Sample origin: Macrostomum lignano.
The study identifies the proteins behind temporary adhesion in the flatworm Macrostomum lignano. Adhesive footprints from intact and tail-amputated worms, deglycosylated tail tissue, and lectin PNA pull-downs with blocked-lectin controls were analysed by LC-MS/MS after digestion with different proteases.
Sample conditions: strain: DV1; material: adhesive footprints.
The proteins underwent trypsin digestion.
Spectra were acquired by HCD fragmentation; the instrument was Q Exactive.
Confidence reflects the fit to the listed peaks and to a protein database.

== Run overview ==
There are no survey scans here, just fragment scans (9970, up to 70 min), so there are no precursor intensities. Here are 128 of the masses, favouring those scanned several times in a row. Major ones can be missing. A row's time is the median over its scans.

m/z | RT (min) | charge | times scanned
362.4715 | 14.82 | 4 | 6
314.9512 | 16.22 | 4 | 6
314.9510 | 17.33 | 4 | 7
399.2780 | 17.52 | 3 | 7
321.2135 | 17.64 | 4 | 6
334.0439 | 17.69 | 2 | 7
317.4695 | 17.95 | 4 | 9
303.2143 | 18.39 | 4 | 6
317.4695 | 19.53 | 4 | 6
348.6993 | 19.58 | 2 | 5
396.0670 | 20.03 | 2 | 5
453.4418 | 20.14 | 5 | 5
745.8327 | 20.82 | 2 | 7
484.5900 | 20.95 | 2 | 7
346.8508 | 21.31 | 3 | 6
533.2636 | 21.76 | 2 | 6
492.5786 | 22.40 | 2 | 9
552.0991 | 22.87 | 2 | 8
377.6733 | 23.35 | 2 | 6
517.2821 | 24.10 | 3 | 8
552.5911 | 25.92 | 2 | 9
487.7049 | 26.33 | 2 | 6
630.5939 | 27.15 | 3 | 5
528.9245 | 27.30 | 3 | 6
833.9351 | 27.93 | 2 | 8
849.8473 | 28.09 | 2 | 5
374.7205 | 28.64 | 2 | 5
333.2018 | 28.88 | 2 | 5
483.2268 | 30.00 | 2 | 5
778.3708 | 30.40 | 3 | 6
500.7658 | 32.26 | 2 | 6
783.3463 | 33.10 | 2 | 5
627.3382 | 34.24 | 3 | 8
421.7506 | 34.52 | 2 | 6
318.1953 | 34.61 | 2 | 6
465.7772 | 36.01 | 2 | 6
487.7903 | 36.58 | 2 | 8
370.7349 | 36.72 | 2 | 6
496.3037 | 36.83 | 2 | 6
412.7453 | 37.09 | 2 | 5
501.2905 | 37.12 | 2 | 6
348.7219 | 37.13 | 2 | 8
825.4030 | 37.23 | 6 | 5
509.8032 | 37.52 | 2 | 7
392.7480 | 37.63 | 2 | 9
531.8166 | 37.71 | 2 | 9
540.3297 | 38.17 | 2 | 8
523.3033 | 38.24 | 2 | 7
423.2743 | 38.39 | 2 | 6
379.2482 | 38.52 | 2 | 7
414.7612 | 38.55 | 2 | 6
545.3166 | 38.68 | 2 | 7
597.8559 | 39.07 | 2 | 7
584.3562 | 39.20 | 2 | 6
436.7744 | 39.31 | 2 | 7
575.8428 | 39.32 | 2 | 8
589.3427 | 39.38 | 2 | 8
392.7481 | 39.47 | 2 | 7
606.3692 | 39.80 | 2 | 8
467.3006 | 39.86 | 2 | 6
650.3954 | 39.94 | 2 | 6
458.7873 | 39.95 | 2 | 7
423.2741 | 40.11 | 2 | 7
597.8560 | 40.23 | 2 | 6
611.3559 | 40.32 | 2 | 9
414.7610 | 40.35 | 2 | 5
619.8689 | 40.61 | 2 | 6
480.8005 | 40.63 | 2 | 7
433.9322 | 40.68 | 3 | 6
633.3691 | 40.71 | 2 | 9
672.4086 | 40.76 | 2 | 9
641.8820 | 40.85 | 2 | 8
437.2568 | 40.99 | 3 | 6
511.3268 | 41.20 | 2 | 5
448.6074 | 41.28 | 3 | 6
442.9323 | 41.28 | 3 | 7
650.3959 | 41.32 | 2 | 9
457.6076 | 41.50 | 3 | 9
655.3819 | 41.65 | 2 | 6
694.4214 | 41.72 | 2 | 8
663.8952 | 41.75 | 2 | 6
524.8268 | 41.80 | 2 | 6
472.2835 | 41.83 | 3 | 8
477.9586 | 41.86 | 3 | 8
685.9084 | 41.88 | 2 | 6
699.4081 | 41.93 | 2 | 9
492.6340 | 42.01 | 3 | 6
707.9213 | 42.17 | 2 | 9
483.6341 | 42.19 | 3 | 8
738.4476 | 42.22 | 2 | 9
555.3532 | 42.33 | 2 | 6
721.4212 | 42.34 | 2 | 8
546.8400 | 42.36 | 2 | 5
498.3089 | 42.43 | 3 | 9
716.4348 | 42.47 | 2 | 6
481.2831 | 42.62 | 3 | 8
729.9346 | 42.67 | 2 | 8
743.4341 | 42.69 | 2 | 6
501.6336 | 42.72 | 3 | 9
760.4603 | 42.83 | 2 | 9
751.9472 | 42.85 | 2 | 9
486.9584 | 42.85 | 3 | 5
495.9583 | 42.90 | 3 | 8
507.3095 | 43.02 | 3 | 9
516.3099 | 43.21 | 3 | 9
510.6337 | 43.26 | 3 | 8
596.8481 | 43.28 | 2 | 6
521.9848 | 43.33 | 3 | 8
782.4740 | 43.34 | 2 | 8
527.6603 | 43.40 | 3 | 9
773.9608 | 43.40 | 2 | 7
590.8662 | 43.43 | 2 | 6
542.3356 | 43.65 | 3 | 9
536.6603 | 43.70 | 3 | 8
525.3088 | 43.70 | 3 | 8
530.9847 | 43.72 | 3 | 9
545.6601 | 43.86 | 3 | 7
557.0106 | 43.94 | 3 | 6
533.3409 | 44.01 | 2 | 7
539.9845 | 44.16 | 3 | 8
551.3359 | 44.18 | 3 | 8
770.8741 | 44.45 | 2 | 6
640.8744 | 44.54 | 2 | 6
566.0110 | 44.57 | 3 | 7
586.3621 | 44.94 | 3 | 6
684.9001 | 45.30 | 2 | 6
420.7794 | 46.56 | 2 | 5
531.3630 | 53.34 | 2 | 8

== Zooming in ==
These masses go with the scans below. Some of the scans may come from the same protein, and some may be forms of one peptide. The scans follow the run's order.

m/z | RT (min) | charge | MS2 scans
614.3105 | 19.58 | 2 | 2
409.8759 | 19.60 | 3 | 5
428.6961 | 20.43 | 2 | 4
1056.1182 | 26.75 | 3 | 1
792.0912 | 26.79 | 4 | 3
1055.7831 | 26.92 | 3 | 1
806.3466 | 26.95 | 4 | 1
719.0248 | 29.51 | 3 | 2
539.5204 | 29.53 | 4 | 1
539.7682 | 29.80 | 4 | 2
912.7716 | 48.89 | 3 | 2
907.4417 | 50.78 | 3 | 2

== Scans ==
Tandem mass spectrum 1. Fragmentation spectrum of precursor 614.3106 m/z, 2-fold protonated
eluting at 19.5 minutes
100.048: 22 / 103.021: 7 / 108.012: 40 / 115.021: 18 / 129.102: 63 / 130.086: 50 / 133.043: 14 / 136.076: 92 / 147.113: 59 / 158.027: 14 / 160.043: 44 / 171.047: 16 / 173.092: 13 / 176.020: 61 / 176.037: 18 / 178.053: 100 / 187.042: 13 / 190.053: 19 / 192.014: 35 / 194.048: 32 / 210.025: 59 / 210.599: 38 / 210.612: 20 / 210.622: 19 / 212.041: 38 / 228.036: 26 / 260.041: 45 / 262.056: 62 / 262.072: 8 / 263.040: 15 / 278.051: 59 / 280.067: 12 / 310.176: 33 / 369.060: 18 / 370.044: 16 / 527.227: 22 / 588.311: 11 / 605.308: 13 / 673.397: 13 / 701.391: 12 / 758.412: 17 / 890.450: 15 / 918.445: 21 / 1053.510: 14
Interpreted peaks:
y1: 147.113
y2: 310.176
y4: 527.227
b2: 173.092
b6: 588.311
b7: 701.391
b8: 758.412
b9: 918.445
y1-H2O: 129.102
y1-NH3: 130.086
a7: 673.397
a9: 890.450
p-H2O 2+: 605.308
immonium C(cam): 133.043
immonium Y: 136.076
Assignment: ATSRTAIGC(+57.02)YK, 0.99

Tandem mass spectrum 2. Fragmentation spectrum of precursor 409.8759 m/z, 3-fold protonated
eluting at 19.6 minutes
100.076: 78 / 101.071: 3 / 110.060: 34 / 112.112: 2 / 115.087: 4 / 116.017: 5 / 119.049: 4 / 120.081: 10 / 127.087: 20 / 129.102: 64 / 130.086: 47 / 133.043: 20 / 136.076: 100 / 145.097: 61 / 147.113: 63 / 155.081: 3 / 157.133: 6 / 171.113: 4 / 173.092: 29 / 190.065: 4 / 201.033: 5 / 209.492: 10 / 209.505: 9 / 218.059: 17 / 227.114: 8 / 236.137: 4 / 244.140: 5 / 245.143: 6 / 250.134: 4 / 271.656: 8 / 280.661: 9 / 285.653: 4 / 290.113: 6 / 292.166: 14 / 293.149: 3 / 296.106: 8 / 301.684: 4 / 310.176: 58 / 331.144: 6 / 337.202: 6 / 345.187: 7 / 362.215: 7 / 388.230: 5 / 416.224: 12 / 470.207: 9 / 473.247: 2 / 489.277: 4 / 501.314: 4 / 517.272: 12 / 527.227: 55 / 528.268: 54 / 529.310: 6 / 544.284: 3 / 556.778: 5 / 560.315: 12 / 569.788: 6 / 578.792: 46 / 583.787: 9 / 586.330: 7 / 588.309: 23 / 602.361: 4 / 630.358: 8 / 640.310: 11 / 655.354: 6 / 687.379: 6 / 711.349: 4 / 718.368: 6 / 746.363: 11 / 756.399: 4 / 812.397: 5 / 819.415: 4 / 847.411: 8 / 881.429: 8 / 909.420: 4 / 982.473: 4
Same neutral mass as scan 1, at another charge and at about the same time. Shared peaks include scan 1's b2, b6, y1, y2 and y4.
Interpreted peaks:
y1: 147.113
y2: 310.176
y3: 470.207
y4: 527.227
y5: 640.310
y6: 711.349
y7: 812.397
y9 2+: 528.268
y10 2+: 578.792
b2: 173.092
b4: 416.224
b5: 517.272
b6: 588.309
y1-H2O: 129.102
y1-NH3: 130.086
y2-H2O: 292.166
y2-NH3: 293.149
y10-H2O 2+: 569.788
b2-H2O: 155.081
b5-H2O 2+: 250.134
b6-H2O 2+: 285.653
a2: 145.097
a4: 388.230
a5: 489.277
a6: 560.315
int IG: 171.113
int GC(+57.02)-CO: 190.065
int GC(+57.02): 218.059
int SR: 244.140
int IGC(+57.02): 331.144
int TSR: 345.187
immonium C(cam): 133.043
immonium Y: 136.076
Assignment: ATSRTAIGC(+57.02)YK, 0.99

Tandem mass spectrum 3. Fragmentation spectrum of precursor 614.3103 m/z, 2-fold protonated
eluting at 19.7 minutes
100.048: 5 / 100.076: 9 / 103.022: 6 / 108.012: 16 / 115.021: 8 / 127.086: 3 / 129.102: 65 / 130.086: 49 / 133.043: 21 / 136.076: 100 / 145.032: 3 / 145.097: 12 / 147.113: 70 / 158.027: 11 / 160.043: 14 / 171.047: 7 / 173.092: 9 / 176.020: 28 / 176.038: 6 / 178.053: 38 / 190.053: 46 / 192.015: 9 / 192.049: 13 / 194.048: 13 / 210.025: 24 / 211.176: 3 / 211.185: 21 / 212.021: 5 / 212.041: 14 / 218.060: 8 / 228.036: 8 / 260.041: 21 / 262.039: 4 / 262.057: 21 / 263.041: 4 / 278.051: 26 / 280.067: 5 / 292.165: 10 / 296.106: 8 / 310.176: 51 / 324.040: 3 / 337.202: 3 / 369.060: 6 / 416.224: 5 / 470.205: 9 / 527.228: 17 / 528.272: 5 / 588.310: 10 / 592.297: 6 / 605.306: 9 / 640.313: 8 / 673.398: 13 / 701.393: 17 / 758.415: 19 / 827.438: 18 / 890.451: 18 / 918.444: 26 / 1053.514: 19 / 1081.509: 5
The same neutral mass as scan 2, at another charge and at about the same time. The peaks in common include that scan's b4, b6, y1, y2, y3, y4, y5 and y9 2+.
Interpreted peaks:
y1: 147.113
y2: 310.176
y3: 470.205
y4: 527.228
y5: 640.313
y9 2+: 528.272
b2: 173.092
b4: 416.224
b6: 588.310
b7: 701.393
b8: 758.415
b9: 918.444
b10: 1081.509
y1-H2O: 129.102
y1-NH3: 130.086
y2-H2O: 292.165
a2: 145.097
a7: 673.398
a9: 890.451
a10: 1053.514
p-H2O 2+: 605.306
int GC(+57.02): 218.060
immonium C(cam): 133.043
immonium Y: 136.076
Assignment: ATSRTAIGC(+57.02)YK, 0.99

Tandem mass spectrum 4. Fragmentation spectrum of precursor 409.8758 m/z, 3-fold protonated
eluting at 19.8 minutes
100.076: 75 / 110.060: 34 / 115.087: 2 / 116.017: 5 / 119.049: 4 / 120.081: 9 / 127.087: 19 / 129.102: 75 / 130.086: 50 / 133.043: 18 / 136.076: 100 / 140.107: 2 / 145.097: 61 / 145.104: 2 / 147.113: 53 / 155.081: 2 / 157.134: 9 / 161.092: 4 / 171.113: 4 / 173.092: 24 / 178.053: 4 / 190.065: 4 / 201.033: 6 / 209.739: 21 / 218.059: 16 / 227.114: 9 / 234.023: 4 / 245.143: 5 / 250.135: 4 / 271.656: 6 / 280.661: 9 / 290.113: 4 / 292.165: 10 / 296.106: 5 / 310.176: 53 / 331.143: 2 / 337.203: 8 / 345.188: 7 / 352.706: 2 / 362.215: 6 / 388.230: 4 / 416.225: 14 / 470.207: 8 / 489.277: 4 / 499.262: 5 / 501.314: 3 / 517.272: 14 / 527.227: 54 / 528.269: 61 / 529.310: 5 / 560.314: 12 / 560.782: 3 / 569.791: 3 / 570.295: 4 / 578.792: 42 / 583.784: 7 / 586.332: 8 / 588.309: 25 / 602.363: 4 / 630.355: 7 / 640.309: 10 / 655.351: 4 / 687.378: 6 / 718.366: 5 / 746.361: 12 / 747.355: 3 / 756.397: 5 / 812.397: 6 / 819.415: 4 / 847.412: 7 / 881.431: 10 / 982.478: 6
The same precursor as scan 2 and at about the same time. The peaks in common include that scan's y1, y2, y3, y4, y5, y7, y9 2+ and y10 2+.
Interpreted peaks:
y1: 147.113
y2: 310.176
y3: 470.207
y4: 527.227
y5: 640.309
y7: 812.397
y9 2+: 528.269
y10 2+: 578.792
b2: 173.092
b4: 416.225
b5: 517.272
b6: 588.309
y1-H2O: 129.102
y1-NH3: 130.086
y2-H2O: 292.165
y10-H2O 2+: 569.791
b2-H2O: 155.081
b5-H2O: 499.262
b5-H2O 2+: 250.135
b6-H2O: 570.295
a2: 145.097
a4: 388.230
a5: 489.277
a6: 560.314
int IG: 171.113
int GC(+57.02)-CO: 190.065
int GC(+57.02): 218.059
int IGC(+57.02): 331.143
int TSR: 345.188
immonium C(cam): 133.043
immonium Y: 136.076
Assignment: ATSRTAIGC(+57.02)YK, 0.99

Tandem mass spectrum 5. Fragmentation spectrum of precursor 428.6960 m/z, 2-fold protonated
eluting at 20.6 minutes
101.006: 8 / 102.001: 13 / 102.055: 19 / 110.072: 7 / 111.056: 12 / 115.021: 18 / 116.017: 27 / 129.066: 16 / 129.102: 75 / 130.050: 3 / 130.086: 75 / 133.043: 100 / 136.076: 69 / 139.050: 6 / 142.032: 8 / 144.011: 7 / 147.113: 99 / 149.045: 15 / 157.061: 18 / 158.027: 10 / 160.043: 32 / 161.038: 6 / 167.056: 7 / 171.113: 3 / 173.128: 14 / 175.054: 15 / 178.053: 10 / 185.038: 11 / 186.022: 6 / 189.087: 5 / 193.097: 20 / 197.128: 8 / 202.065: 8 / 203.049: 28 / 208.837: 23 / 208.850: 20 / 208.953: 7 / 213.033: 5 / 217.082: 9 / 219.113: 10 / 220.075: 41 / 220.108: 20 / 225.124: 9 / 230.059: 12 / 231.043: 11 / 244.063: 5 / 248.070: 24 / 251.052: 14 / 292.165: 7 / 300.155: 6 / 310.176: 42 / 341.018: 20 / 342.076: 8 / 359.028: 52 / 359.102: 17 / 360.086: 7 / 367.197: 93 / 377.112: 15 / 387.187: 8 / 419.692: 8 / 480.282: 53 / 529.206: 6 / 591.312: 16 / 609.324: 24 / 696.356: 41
Interpreted peaks:
y1: 147.113
y2: 310.176
y3: 367.197
y4: 480.282
y5: 609.324
y6: 696.356
b2: 248.070
b3: 377.112
y1-H2O: 129.102
y1-NH3: 130.086
y2-H2O: 292.165
y5-H2O: 591.312
b2-H2O: 230.059
b3-H2O: 359.102
b5-H2O: 529.206
a1: 133.043
a2: 220.075
p-H2O 2+: 419.692
int LG: 171.113
int SE-CO: 189.087
int SE: 217.082
int ELG: 300.155
int SELG: 387.187
immonium E: 102.055
immonium Y: 136.076
Assignment: C(+57.02)SELGYK, 0.99

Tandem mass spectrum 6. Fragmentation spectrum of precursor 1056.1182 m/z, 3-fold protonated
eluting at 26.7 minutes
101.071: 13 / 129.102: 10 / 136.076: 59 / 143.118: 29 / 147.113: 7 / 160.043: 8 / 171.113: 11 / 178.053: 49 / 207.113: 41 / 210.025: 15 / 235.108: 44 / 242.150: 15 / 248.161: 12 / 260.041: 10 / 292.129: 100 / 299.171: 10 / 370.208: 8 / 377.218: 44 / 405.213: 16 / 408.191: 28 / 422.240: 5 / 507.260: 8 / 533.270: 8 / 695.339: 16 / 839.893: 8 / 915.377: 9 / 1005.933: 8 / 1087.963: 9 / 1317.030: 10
Interpreted peaks:
y1: 147.113
y2: 248.161
y3: 408.191
y4: 507.260
y6: 695.339
y15 2+: 839.893
y18 2+: 1005.933
b2: 235.108
b3: 292.129
b4: 405.213
b5: 533.270
y1-H2O: 129.102
a2: 207.113
a4: 377.218
int GL-CO: 143.118
int GL: 171.113
int LQ: 242.150
int GLQ: 299.171
int AGLQ: 370.208
immonium Q: 101.071
immonium Y: 136.076
Assignment: YAGLQGGNAC(+57.02)YC(+57.02)GDSYGRYGKGDSTVC(+57.02)TK isolated at M+1, 0.85

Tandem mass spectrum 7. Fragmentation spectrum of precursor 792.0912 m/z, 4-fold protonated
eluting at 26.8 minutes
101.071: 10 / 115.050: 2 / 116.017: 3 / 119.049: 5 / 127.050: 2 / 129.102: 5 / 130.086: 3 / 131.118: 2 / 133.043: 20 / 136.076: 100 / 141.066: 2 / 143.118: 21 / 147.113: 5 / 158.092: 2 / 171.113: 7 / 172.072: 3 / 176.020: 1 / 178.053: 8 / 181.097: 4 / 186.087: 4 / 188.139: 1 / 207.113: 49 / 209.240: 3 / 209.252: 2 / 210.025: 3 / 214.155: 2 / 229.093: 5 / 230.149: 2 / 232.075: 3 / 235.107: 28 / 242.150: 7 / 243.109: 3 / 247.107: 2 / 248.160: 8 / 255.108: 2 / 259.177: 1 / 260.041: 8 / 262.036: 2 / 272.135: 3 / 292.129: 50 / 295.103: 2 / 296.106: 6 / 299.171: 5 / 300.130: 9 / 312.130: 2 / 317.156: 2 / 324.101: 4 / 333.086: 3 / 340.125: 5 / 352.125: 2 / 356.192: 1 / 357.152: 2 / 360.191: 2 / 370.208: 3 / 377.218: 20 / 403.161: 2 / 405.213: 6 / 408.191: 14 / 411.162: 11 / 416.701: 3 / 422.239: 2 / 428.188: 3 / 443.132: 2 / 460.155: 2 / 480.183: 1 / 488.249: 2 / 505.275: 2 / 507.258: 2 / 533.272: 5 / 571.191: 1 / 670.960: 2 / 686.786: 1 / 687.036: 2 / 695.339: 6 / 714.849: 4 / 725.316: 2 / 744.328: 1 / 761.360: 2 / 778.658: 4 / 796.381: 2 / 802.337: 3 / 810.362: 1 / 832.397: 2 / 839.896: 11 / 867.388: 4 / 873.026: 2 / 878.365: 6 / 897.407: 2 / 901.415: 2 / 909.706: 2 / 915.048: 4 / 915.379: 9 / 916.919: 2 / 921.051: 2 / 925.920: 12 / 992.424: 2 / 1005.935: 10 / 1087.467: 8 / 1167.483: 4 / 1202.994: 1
Interpreted peaks:
y1: 147.113
y2: 248.160
y3: 408.191
y4: 507.258
y6: 695.339
y7: 810.362
y8: 867.388
y13 2+: 714.849
y14 2+: 796.381
y15 2+: 839.896
y16 2+: 897.407
y17 2+: 925.920
y18 2+: 1005.935
y18 3+: 670.960
y19 2+: 1087.467
y19 3+: 725.316
y20 2+: 1167.483
y20 3+: 778.658
y21 2+: 1202.994
y21 3+: 802.337
y24 3+: 878.365
y25 3+: 921.051
b2: 235.107
b3: 292.129
b4: 405.213
b5: 533.272
b8: 761.360
b9: 832.397
b10: 992.424
y1-H2O: 129.102
y1-NH3: 130.086
y2-H2O: 230.149
y17-H2O 2+: 916.919
b8-NH3: 744.328
a2: 207.113
a4: 377.218
a5: 505.275
int GG: 115.050
int GL-CO: 143.118
int QG-CO: 158.092
int GL: 171.113
int GN: 172.072
int QG: 186.087
int LQ-CO: 214.155
int GGN: 229.093
int AC(+57.02): 232.075
int LQ: 242.150
int QGG: 243.109
int C(+57.02)Y-CO: 296.106
int GLQ: 299.171
int GGNA: 300.130
int C(+57.02)Y: 324.101
int C(+57.02)GD: 333.086
int GLQG: 356.192
int QGGN: 357.152
int AGLQ: 370.208
immonium Q: 101.071
immonium C(cam): 133.043
immonium Y: 136.076
Assignment: YAGLQGGNAC(+57.02)YC(+57.02)GDSYGRYGKGDSTVC(+57.02)TK, 0.99

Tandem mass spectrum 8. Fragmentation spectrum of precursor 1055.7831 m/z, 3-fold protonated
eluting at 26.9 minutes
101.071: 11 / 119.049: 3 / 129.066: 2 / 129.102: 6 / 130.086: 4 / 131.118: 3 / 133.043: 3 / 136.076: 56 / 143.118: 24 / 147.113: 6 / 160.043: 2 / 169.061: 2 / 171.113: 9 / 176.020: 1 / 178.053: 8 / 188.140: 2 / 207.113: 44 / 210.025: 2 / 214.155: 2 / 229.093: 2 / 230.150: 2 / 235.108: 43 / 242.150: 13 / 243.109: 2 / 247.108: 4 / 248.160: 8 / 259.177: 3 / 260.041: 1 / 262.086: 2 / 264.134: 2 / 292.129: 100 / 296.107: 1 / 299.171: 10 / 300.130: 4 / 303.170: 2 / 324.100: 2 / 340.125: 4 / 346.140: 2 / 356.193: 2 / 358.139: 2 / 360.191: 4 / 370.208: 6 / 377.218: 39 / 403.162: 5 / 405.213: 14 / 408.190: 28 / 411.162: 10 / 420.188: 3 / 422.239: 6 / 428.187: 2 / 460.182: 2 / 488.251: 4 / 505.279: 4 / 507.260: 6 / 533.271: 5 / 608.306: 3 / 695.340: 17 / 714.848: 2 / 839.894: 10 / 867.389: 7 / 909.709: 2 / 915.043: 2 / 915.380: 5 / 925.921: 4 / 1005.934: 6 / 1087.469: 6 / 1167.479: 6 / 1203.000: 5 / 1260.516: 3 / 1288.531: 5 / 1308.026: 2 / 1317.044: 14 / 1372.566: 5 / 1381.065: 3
The same neutral mass as scan 7, in a different charge state and at about the same time. Recurring here: scan 7's y8, y13 2+, y15 2+, y17 2+, y18 2+, y19 2+, y20 2+ and y21 2+.
Interpreted peaks:
y1: 147.113
y2: 248.160
y3: 408.190
y4: 507.260
y5: 608.306
y6: 695.340
y8: 867.389
y13 2+: 714.848
y15 2+: 839.894
y17 2+: 925.921
y18 2+: 1005.934
y19 2+: 1087.469
y20 2+: 1167.479
y21 2+: 1203.000
y23 2+: 1288.531
y24 2+: 1317.044
y25 2+: 1381.065
b2: 235.108
b3: 292.129
b4: 405.213
b5: 533.271
y1-H2O: 129.102
y1-NH3: 130.086
y2-H2O: 230.150
y24-H2O 2+: 1308.026
a2: 207.113
a3: 264.134
a4: 377.218
a5: 505.279
int AG: 129.066
int GL-CO: 143.118
int GL: 171.113
int LQ-CO: 214.155
int GGN: 229.093
int LQ: 242.150
int QGG: 243.109
int C(+57.02)T: 262.086
int C(+57.02)Y-CO: 296.107
int GLQ: 299.171
int GGNA: 300.130
int C(+57.02)Y: 324.100
int GLQG: 356.193
int AGLQ: 370.208
immonium Q: 101.071
immonium C(cam): 133.043
immonium Y: 136.076
Assignment: YAGLQGGNAC(+57.02)YC(+57.02)GDSYGRYGKGDSTVC(+57.02)TK, 0.99

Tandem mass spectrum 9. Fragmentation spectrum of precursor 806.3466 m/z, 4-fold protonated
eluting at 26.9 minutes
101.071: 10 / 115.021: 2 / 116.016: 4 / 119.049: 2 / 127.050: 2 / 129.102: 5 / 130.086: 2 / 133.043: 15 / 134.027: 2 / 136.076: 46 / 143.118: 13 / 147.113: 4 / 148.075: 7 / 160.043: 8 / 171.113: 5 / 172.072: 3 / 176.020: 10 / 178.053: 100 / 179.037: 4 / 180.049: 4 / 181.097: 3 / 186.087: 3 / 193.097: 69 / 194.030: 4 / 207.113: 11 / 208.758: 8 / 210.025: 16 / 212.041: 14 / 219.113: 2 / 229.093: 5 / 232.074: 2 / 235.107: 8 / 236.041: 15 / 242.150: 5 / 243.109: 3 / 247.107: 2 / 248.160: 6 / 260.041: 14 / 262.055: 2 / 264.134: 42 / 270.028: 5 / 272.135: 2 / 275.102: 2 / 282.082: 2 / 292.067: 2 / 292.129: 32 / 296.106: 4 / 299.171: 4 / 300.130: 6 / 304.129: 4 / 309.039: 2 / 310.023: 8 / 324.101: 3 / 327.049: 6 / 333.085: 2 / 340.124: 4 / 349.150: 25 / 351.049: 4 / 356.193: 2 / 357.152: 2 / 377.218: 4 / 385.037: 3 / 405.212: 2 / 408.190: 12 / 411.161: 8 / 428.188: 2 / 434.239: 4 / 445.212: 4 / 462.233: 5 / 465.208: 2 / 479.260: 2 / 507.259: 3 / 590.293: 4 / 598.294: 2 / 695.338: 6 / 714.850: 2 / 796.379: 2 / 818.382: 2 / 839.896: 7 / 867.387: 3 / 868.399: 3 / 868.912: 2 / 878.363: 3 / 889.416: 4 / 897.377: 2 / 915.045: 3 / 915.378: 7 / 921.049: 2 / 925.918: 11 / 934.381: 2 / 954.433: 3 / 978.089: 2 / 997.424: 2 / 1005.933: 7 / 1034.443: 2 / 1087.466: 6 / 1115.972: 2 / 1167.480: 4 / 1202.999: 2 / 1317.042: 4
Relative to scan 7, the neutral mass is about 57.02 Da heavier. Recurring here: that scan's y15 2+, y17 2+, y18 2+, y19 2+, y20 2+, y21 2+, y24 3+ and y25 3+. Moved by the same mass: scan 7's b2 to 292.129, b3 to 349.150, b4 to 462.233, b5 to 590.293, b8 to 818.382.
Interpreted peaks:
y1: 147.113
y2: 248.160
y3: 408.190
y4: 507.259
y6: 695.338
y8: 867.387
y13 2+: 714.850
y14 2+: 796.379
y15 2+: 839.896
y17 2+: 925.918
y18 2+: 1005.933
y19 2+: 1087.466
y20 2+: 1167.480
y21 2+: 1202.999
y24 2+: 1317.042
y24 3+: 878.363
y25 3+: 921.049
b2: 292.129
b3: 349.150
b4: 462.233
b5: 590.293
b8: 818.382
b9: 889.416
y1-H2O: 129.102
y1-NH3: 130.086
y18-NH3 2+: 997.424
a1: 193.097
a2: 264.134
a4: 434.239
int GL-CO: 143.118
int GL: 171.113
int GN: 172.072
int QG: 186.087
int GGN: 229.093
int AC(+57.02): 232.074
int LQ: 242.150
int QGG: 243.109
int C(+57.02)Y-CO: 296.106
int GLQ: 299.171
int GGNA: 300.130
int C(+57.02)Y: 324.101
int C(+57.02)GD: 333.085
int GLQG: 356.193
int QGGN: 357.152
immonium Q: 101.071
immonium C(cam): 133.043
immonium Y: 136.076
Assignment: (+57.02)-YAGLQGGNAC(+57.02)YC(+57.02)GDSYGRYGKGDSTVC(+57.02)TK, 0.65

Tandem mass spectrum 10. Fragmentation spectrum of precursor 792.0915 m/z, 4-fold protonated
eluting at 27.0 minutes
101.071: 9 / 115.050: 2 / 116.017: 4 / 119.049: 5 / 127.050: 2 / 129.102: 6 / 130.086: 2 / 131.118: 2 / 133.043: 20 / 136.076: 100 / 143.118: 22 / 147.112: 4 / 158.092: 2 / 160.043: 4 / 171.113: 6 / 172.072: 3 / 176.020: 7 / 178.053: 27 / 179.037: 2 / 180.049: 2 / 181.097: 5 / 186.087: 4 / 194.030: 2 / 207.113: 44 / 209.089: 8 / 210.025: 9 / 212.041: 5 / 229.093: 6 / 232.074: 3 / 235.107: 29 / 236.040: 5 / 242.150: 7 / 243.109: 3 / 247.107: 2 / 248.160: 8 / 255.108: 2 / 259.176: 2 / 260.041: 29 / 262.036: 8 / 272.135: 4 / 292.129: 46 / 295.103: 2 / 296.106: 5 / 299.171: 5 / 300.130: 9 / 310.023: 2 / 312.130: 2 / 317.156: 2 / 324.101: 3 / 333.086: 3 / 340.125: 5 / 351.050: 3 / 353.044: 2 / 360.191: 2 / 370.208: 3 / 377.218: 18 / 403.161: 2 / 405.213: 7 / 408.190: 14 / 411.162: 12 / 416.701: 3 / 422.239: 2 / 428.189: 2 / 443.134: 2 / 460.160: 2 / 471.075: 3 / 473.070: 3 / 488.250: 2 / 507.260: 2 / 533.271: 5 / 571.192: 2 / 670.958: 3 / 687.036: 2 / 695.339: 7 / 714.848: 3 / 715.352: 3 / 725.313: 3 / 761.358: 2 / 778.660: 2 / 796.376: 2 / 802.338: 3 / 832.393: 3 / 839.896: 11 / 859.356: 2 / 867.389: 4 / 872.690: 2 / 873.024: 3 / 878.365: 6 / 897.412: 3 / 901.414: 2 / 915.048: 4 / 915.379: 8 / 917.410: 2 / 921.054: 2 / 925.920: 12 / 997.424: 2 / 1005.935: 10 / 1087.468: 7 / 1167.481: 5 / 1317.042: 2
Same precursor as scan 7 and at about the same time. Recurring here: scan 7's y18 3+, y19 2+, y19 3+, y20 2+, y20 3+, y21 3+, y24 3+ and y25 3+.
Interpreted peaks:
y1: 147.112
y2: 248.160
y3: 408.190
y4: 507.260
y6: 695.339
y8: 867.389
y13 2+: 714.848
y14 2+: 796.376
y15 2+: 839.896
y16 2+: 897.412
y17 2+: 925.920
y18 2+: 1005.935
y18 3+: 670.958
y19 2+: 1087.468
y19 3+: 725.313
y20 2+: 1167.481
y20 3+: 778.660
y21 3+: 802.338
y23 3+: 859.356
y24 2+: 1317.042
y24 3+: 878.365
y25 3+: 921.054
b2: 235.107
b3: 292.129
b4: 405.213
b5: 533.271
b8: 761.358
b9: 832.393
y1-H2O: 129.102
y1-NH3: 130.086
y17-NH3 2+: 917.410
y18-NH3 2+: 997.424
a2: 207.113
a4: 377.218
int GG: 115.050
int GL-CO: 143.118
int QG-CO: 158.092
int GL: 171.113
int GN: 172.072
int QG: 186.087
int GGN: 229.093
int AC(+57.02): 232.074
int LQ: 242.150
int QGG: 243.109
int C(+57.02)Y-CO: 296.106
int GLQ: 299.171
int GGNA: 300.130
int C(+57.02)Y: 324.101
int C(+57.02)GD: 333.086
int AGLQ: 370.208
immonium Q: 101.071
immonium C(cam): 133.043
immonium Y: 136.076
y13 2+ isotope: 715.352
Assignment: YAGLQGGNAC(+57.02)YC(+57.02)GDSYGRYGKGDSTVC(+57.02)TK, 0.99

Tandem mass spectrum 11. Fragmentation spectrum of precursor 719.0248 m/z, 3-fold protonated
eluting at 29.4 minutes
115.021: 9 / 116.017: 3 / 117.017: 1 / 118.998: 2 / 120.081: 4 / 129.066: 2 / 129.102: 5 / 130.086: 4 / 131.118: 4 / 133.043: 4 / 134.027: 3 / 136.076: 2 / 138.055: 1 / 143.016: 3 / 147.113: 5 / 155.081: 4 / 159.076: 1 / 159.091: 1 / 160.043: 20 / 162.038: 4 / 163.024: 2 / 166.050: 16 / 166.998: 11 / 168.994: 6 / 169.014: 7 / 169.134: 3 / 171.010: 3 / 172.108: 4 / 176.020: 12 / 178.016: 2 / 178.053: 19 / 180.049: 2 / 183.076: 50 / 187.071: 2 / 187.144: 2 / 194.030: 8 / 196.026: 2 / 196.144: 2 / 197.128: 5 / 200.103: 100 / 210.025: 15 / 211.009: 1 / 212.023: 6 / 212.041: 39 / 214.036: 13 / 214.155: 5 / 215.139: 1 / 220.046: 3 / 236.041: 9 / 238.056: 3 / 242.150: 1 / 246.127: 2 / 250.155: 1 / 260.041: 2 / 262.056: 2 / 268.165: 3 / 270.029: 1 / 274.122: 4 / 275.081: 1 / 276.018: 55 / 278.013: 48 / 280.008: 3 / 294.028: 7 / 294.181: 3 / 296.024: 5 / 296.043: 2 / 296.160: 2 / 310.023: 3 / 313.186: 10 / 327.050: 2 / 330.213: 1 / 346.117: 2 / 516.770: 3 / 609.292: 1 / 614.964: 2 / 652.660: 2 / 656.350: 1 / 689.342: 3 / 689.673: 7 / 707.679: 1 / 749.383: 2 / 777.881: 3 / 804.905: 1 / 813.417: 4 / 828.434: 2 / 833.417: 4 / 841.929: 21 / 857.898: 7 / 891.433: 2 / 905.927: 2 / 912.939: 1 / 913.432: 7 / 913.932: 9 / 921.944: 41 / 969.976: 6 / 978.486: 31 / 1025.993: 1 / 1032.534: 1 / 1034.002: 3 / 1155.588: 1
Interpreted peaks:
y1: 147.113
y2: 294.181
y6: 828.434
y9: 1155.588
y10 2+: 656.350
y11 2+: 749.383
y13 2+: 813.417
y14 2+: 841.929
y15 2+: 921.944
y15 3+: 614.964
y16 2+: 978.486
y16 3+: 652.660
b2: 200.103
b3: 313.186
y1-H2O: 129.102
y1-NH3: 130.086
y13-NH3 2+: 804.905
y14-NH3 2+: 833.417
y15-H2O 2+: 912.939
y15-NH3 2+: 913.432
y16-NH3 2+: 969.976
y17-NH3 2+: 1034.002
b2-NH3: 183.076
b3-NH3: 296.160
a2: 172.108
int GA: 129.066
int QI-CO: 214.155
int QI: 242.150
int IC(+57.02)-CO: 246.127
int IC(+57.02): 274.122
int C(+57.02)GG: 275.081
int C(+57.02)GGA: 346.117
immonium F: 120.081
immonium C(cam): 133.043
immonium Y: 136.076
immonium W: 159.091
y15-NH3 2+ isotope: 913.932
Assignment: AQIC(+57.02)GGAWRNNVYRTNFK, 0.99

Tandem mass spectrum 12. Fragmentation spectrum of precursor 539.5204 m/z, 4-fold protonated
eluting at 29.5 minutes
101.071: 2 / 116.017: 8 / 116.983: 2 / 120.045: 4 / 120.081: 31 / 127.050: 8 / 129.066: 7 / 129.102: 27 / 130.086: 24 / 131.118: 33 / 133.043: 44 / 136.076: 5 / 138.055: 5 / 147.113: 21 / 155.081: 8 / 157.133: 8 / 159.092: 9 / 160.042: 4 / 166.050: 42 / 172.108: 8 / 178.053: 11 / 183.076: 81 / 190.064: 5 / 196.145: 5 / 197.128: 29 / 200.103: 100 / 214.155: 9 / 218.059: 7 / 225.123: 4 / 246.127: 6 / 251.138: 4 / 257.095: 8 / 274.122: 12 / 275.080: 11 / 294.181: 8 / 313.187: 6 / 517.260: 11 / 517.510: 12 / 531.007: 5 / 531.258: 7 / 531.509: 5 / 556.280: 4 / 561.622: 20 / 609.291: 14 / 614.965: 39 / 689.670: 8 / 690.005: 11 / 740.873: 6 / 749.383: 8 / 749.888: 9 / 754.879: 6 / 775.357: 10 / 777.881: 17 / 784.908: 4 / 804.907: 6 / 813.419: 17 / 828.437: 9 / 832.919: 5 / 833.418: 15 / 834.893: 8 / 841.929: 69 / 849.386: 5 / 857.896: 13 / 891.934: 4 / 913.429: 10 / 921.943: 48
Same neutral mass as scan 11, at another charge and at about the same time. Shared peaks include that scan's y1, y2, y6, y11 2+, y13 2+, y14 2+, y15 2+ and y15 3+.
Interpreted peaks:
y1: 147.113
y2: 294.181
y6: 828.437
y11 2+: 749.383
y12 2+: 784.908
y13 2+: 813.419
y14 2+: 841.929
y14 3+: 561.622
y15 2+: 921.943
y15 3+: 614.965
b2: 200.103
b3: 313.187
y1-H2O: 129.102
y1-NH3: 130.086
y11-NH3 2+: 740.873
y13-NH3 2+: 804.907
y14-H2O 2+: 832.919
y14-NH3 2+: 833.418
y15-NH3 2+: 913.429
b2-NH3: 183.076
a2: 172.108
int GA: 129.066
int C(+57.02)G-CO: 190.064
int C(+57.02)G: 218.059
int IC(+57.02)-CO: 246.127
int IC(+57.02): 274.122
int C(+57.02)GG: 275.080
immonium Q: 101.071
immonium F: 120.081
immonium C(cam): 133.043
immonium Y: 136.076
immonium W: 159.092
y11 2+ isotope: 749.888
Assignment: AQIC(+57.02)GGAWRNNVYRTNFK, 0.99

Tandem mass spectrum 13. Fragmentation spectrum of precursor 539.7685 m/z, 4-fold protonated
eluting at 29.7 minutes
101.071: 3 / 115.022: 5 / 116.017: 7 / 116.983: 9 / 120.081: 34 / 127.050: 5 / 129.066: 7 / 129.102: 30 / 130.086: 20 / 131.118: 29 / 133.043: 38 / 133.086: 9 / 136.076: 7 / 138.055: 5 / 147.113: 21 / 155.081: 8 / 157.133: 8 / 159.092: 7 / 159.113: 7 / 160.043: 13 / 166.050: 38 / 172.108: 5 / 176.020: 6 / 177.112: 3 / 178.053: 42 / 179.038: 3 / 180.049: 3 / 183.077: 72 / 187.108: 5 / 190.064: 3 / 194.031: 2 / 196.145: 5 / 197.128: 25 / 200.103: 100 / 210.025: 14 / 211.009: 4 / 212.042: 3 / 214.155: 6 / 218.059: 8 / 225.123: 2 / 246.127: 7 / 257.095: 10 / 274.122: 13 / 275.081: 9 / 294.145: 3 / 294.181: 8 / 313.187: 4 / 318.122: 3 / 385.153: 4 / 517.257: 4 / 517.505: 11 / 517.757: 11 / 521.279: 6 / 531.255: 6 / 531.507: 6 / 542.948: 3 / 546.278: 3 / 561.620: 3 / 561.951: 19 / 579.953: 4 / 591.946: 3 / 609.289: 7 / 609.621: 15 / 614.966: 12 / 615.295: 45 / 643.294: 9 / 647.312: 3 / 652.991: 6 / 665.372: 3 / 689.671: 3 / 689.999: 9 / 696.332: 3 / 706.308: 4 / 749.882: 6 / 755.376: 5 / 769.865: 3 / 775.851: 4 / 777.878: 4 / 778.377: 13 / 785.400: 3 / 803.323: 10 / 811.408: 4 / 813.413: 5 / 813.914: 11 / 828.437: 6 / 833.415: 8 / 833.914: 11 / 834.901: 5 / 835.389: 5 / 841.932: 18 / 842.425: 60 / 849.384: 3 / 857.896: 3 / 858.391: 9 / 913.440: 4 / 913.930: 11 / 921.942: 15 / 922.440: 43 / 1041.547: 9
Compared with scan 11, the neutral mass is about 0.99 Da heavier. Shared peaks include scan 11's b2, b3, y1, y2 and y6. Moved by the same mass, divided by the ion's charge: scan 11's y11 2+ to 749.882, y13 2+ to 813.914, y14 2+ to 842.425, y15 2+ to 922.440, y15 3+ to 615.295.
Interpreted peaks:
y1: 147.113
y2: 294.181
y5: 665.372
y6: 828.437
y8: 1041.547
y8 2+: 521.279
y11 2+: 749.882
y12 2+: 785.400
y13 2+: 813.914
y13 3+: 542.948
y14 2+: 842.425
y14 3+: 561.951
y15 2+: 922.440
y15 3+: 615.295
y16 3+: 652.991
b2: 200.103
b3: 313.187
y1-H2O: 129.102
y1-NH3: 130.086
y6-NH3: 811.408
y14-H2O 2+: 833.415
y14-NH3 2+: 833.914
y15-H2O 2+: 913.440
y15-NH3 2+: 913.930
b2-NH3: 183.077
a2: 172.108
int GA: 129.066
int C(+57.02)G-CO: 190.064
int C(+57.02)G: 218.059
int IC(+57.02)-CO: 246.127
int IC(+57.02): 274.122
int C(+57.02)GG: 275.081
immonium Q: 101.071
immonium F: 120.081
immonium C(cam): 133.043
immonium Y: 136.076
immonium W: 159.092
Assignment: AQIC(+57.02)GGAWRN(+0.98)NVYRTNFK, 0.95

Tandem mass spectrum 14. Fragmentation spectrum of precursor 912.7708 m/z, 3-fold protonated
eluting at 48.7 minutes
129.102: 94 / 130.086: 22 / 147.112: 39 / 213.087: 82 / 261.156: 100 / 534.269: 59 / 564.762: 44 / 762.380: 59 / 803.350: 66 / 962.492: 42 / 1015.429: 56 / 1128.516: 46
Interpreted peaks:
y1: 147.112
y2: 261.156
y4: 534.269
y6: 762.380
y8: 962.492
b7: 803.350
b9: 1015.429
b10: 1128.516
b10 2+: 564.762
y1-H2O: 129.102
y1-NH3: 130.086
int PD: 213.087
Assignment: DSTDRDLPDLVETGLM(+15.99)TVDLC(+57.02)INK, 0.90

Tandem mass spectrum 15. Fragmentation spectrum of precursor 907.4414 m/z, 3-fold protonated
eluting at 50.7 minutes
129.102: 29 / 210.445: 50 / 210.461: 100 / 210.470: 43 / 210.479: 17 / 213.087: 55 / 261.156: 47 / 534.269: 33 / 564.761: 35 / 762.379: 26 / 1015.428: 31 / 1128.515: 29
Compared with scan 14, the neutral mass is about 15.99 Da lighter. The peaks in common include that scan's b9, b10, b10 2+, y2, y4 and y6.
Interpreted peaks:
y2: 261.156
y4: 534.269
y6: 762.379
b9: 1015.428
b10: 1128.515
b10 2+: 564.761
y1-H2O: 129.102
int PD: 213.087
Assignment: DSTDRDLPDLVETGLMTVDLC(+57.02)INK, 0.60

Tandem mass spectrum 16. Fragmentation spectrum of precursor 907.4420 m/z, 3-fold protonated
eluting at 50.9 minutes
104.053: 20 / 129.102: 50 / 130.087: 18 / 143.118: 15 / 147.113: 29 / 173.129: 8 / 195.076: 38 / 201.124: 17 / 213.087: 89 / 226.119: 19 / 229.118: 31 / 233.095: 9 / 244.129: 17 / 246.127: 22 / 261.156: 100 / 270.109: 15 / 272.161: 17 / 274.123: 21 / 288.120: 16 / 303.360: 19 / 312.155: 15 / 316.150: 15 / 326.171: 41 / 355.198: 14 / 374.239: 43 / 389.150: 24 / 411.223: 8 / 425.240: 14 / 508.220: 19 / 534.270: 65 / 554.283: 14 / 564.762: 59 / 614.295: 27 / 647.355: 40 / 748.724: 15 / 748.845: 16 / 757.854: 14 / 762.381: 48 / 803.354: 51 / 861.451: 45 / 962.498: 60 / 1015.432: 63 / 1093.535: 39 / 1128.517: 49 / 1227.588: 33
Relative to scan 14, the neutral mass is about 15.99 Da lighter. Recurring here: that scan's b9, b10, b10 2+, y1, y2, y4, y6 and y8.
Interpreted peaks:
y1: 147.113
y2: 261.156
y3: 374.239
y4: 534.270
y5: 647.355
y6: 762.381
y7: 861.451
y8: 962.498
y9: 1093.535
b7: 803.354
b9: 1015.432
b9 2+: 508.220
b10: 1128.517
b10 2+: 564.762
b11: 1227.588
b11 2+: 614.295
b14 2+: 757.854
y1-H2O: 129.102
y1-NH3: 130.087
y2-NH3: 244.129
b14-H2O 2+: 748.845
int TV-CO: 173.129
int TV: 201.124
int PD: 213.087
int DL: 229.118
int MT: 233.095
int LC(+57.02)-CO: 246.127
int ETG-H2O: 270.109
int TGL: 272.161
int LC(+57.02): 274.123
int ETG: 288.120
int TVD: 316.150
int DLP: 326.171
int DLC(+57.02): 389.150
int PDLV: 425.240
int PDLVE: 554.283
immonium M: 104.053
Assignment: DSTDRDLPDLVETGLMTVDLC(+57.02)INK, 0.99

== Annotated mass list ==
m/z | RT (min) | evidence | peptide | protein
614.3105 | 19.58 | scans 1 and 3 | ATSRTAIGC(+57.02)YK | WSC domain-containing protein (A0A267G580)
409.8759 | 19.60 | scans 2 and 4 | ATSRTAIGC(+57.02)YK | WSC domain-containing protein (A0A267G580)
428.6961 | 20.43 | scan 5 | C(+57.02)SELGYK | WSC domain-containing protein (A0A267G580)
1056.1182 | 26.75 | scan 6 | YAGLQGGNAC(+57.02)YC(+57.02)GDSYGRYGKGDSTVC(+57.02)TK isolated at M+1 | WSC domain-containing protein (A0A267G580)
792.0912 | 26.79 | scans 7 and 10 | YAGLQGGNAC(+57.02)YC(+57.02)GDSYGRYGKGDSTVC(+57.02)TK | WSC domain-containing protein (A0A267G580)
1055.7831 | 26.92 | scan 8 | YAGLQGGNAC(+57.02)YC(+57.02)GDSYGRYGKGDSTVC(+57.02)TK | WSC domain-containing protein (A0A267G580)
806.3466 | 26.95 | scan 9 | (+57.02)-YAGLQGGNAC(+57.02)YC(+57.02)GDSYGRYGKGDSTVC(+57.02)TK (uncertain) | WSC domain-containing protein (A0A267G580), if the peptide is right
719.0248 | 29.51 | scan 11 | AQIC(+57.02)GGAWRNNVYRTNFK | WSC domain-containing protein (A0A267G580)
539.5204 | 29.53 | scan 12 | AQIC(+57.02)GGAWRNNVYRTNFK | WSC domain-containing protein (A0A267G580)
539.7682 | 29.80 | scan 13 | AQIC(+57.02)GGAWRN(+0.98)NVYRTNFK | WSC domain-containing protein (A0A267G580)
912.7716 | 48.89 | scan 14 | DSTDRDLPDLVETGLM(+15.99)TVDLC(+57.02)INK | WSC domain-containing protein (A0A267G580)
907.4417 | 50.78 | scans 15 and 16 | DSTDRDLPDLVETGLMTVDLC(+57.02)INK | WSC domain-containing protein (A0A267G580)

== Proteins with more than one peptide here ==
- Scans 1, 2, 3, 4, 5, 6, 7, 8, 10, 11, 12, 13, 14 and 16: 5 peptides of WSC domain-containing protein (BOX15_Mlig032065g1, A0A267G580). These scans cover residues 1080-1168 of its 1483 residues. Scans 9 and 15 may belong here too.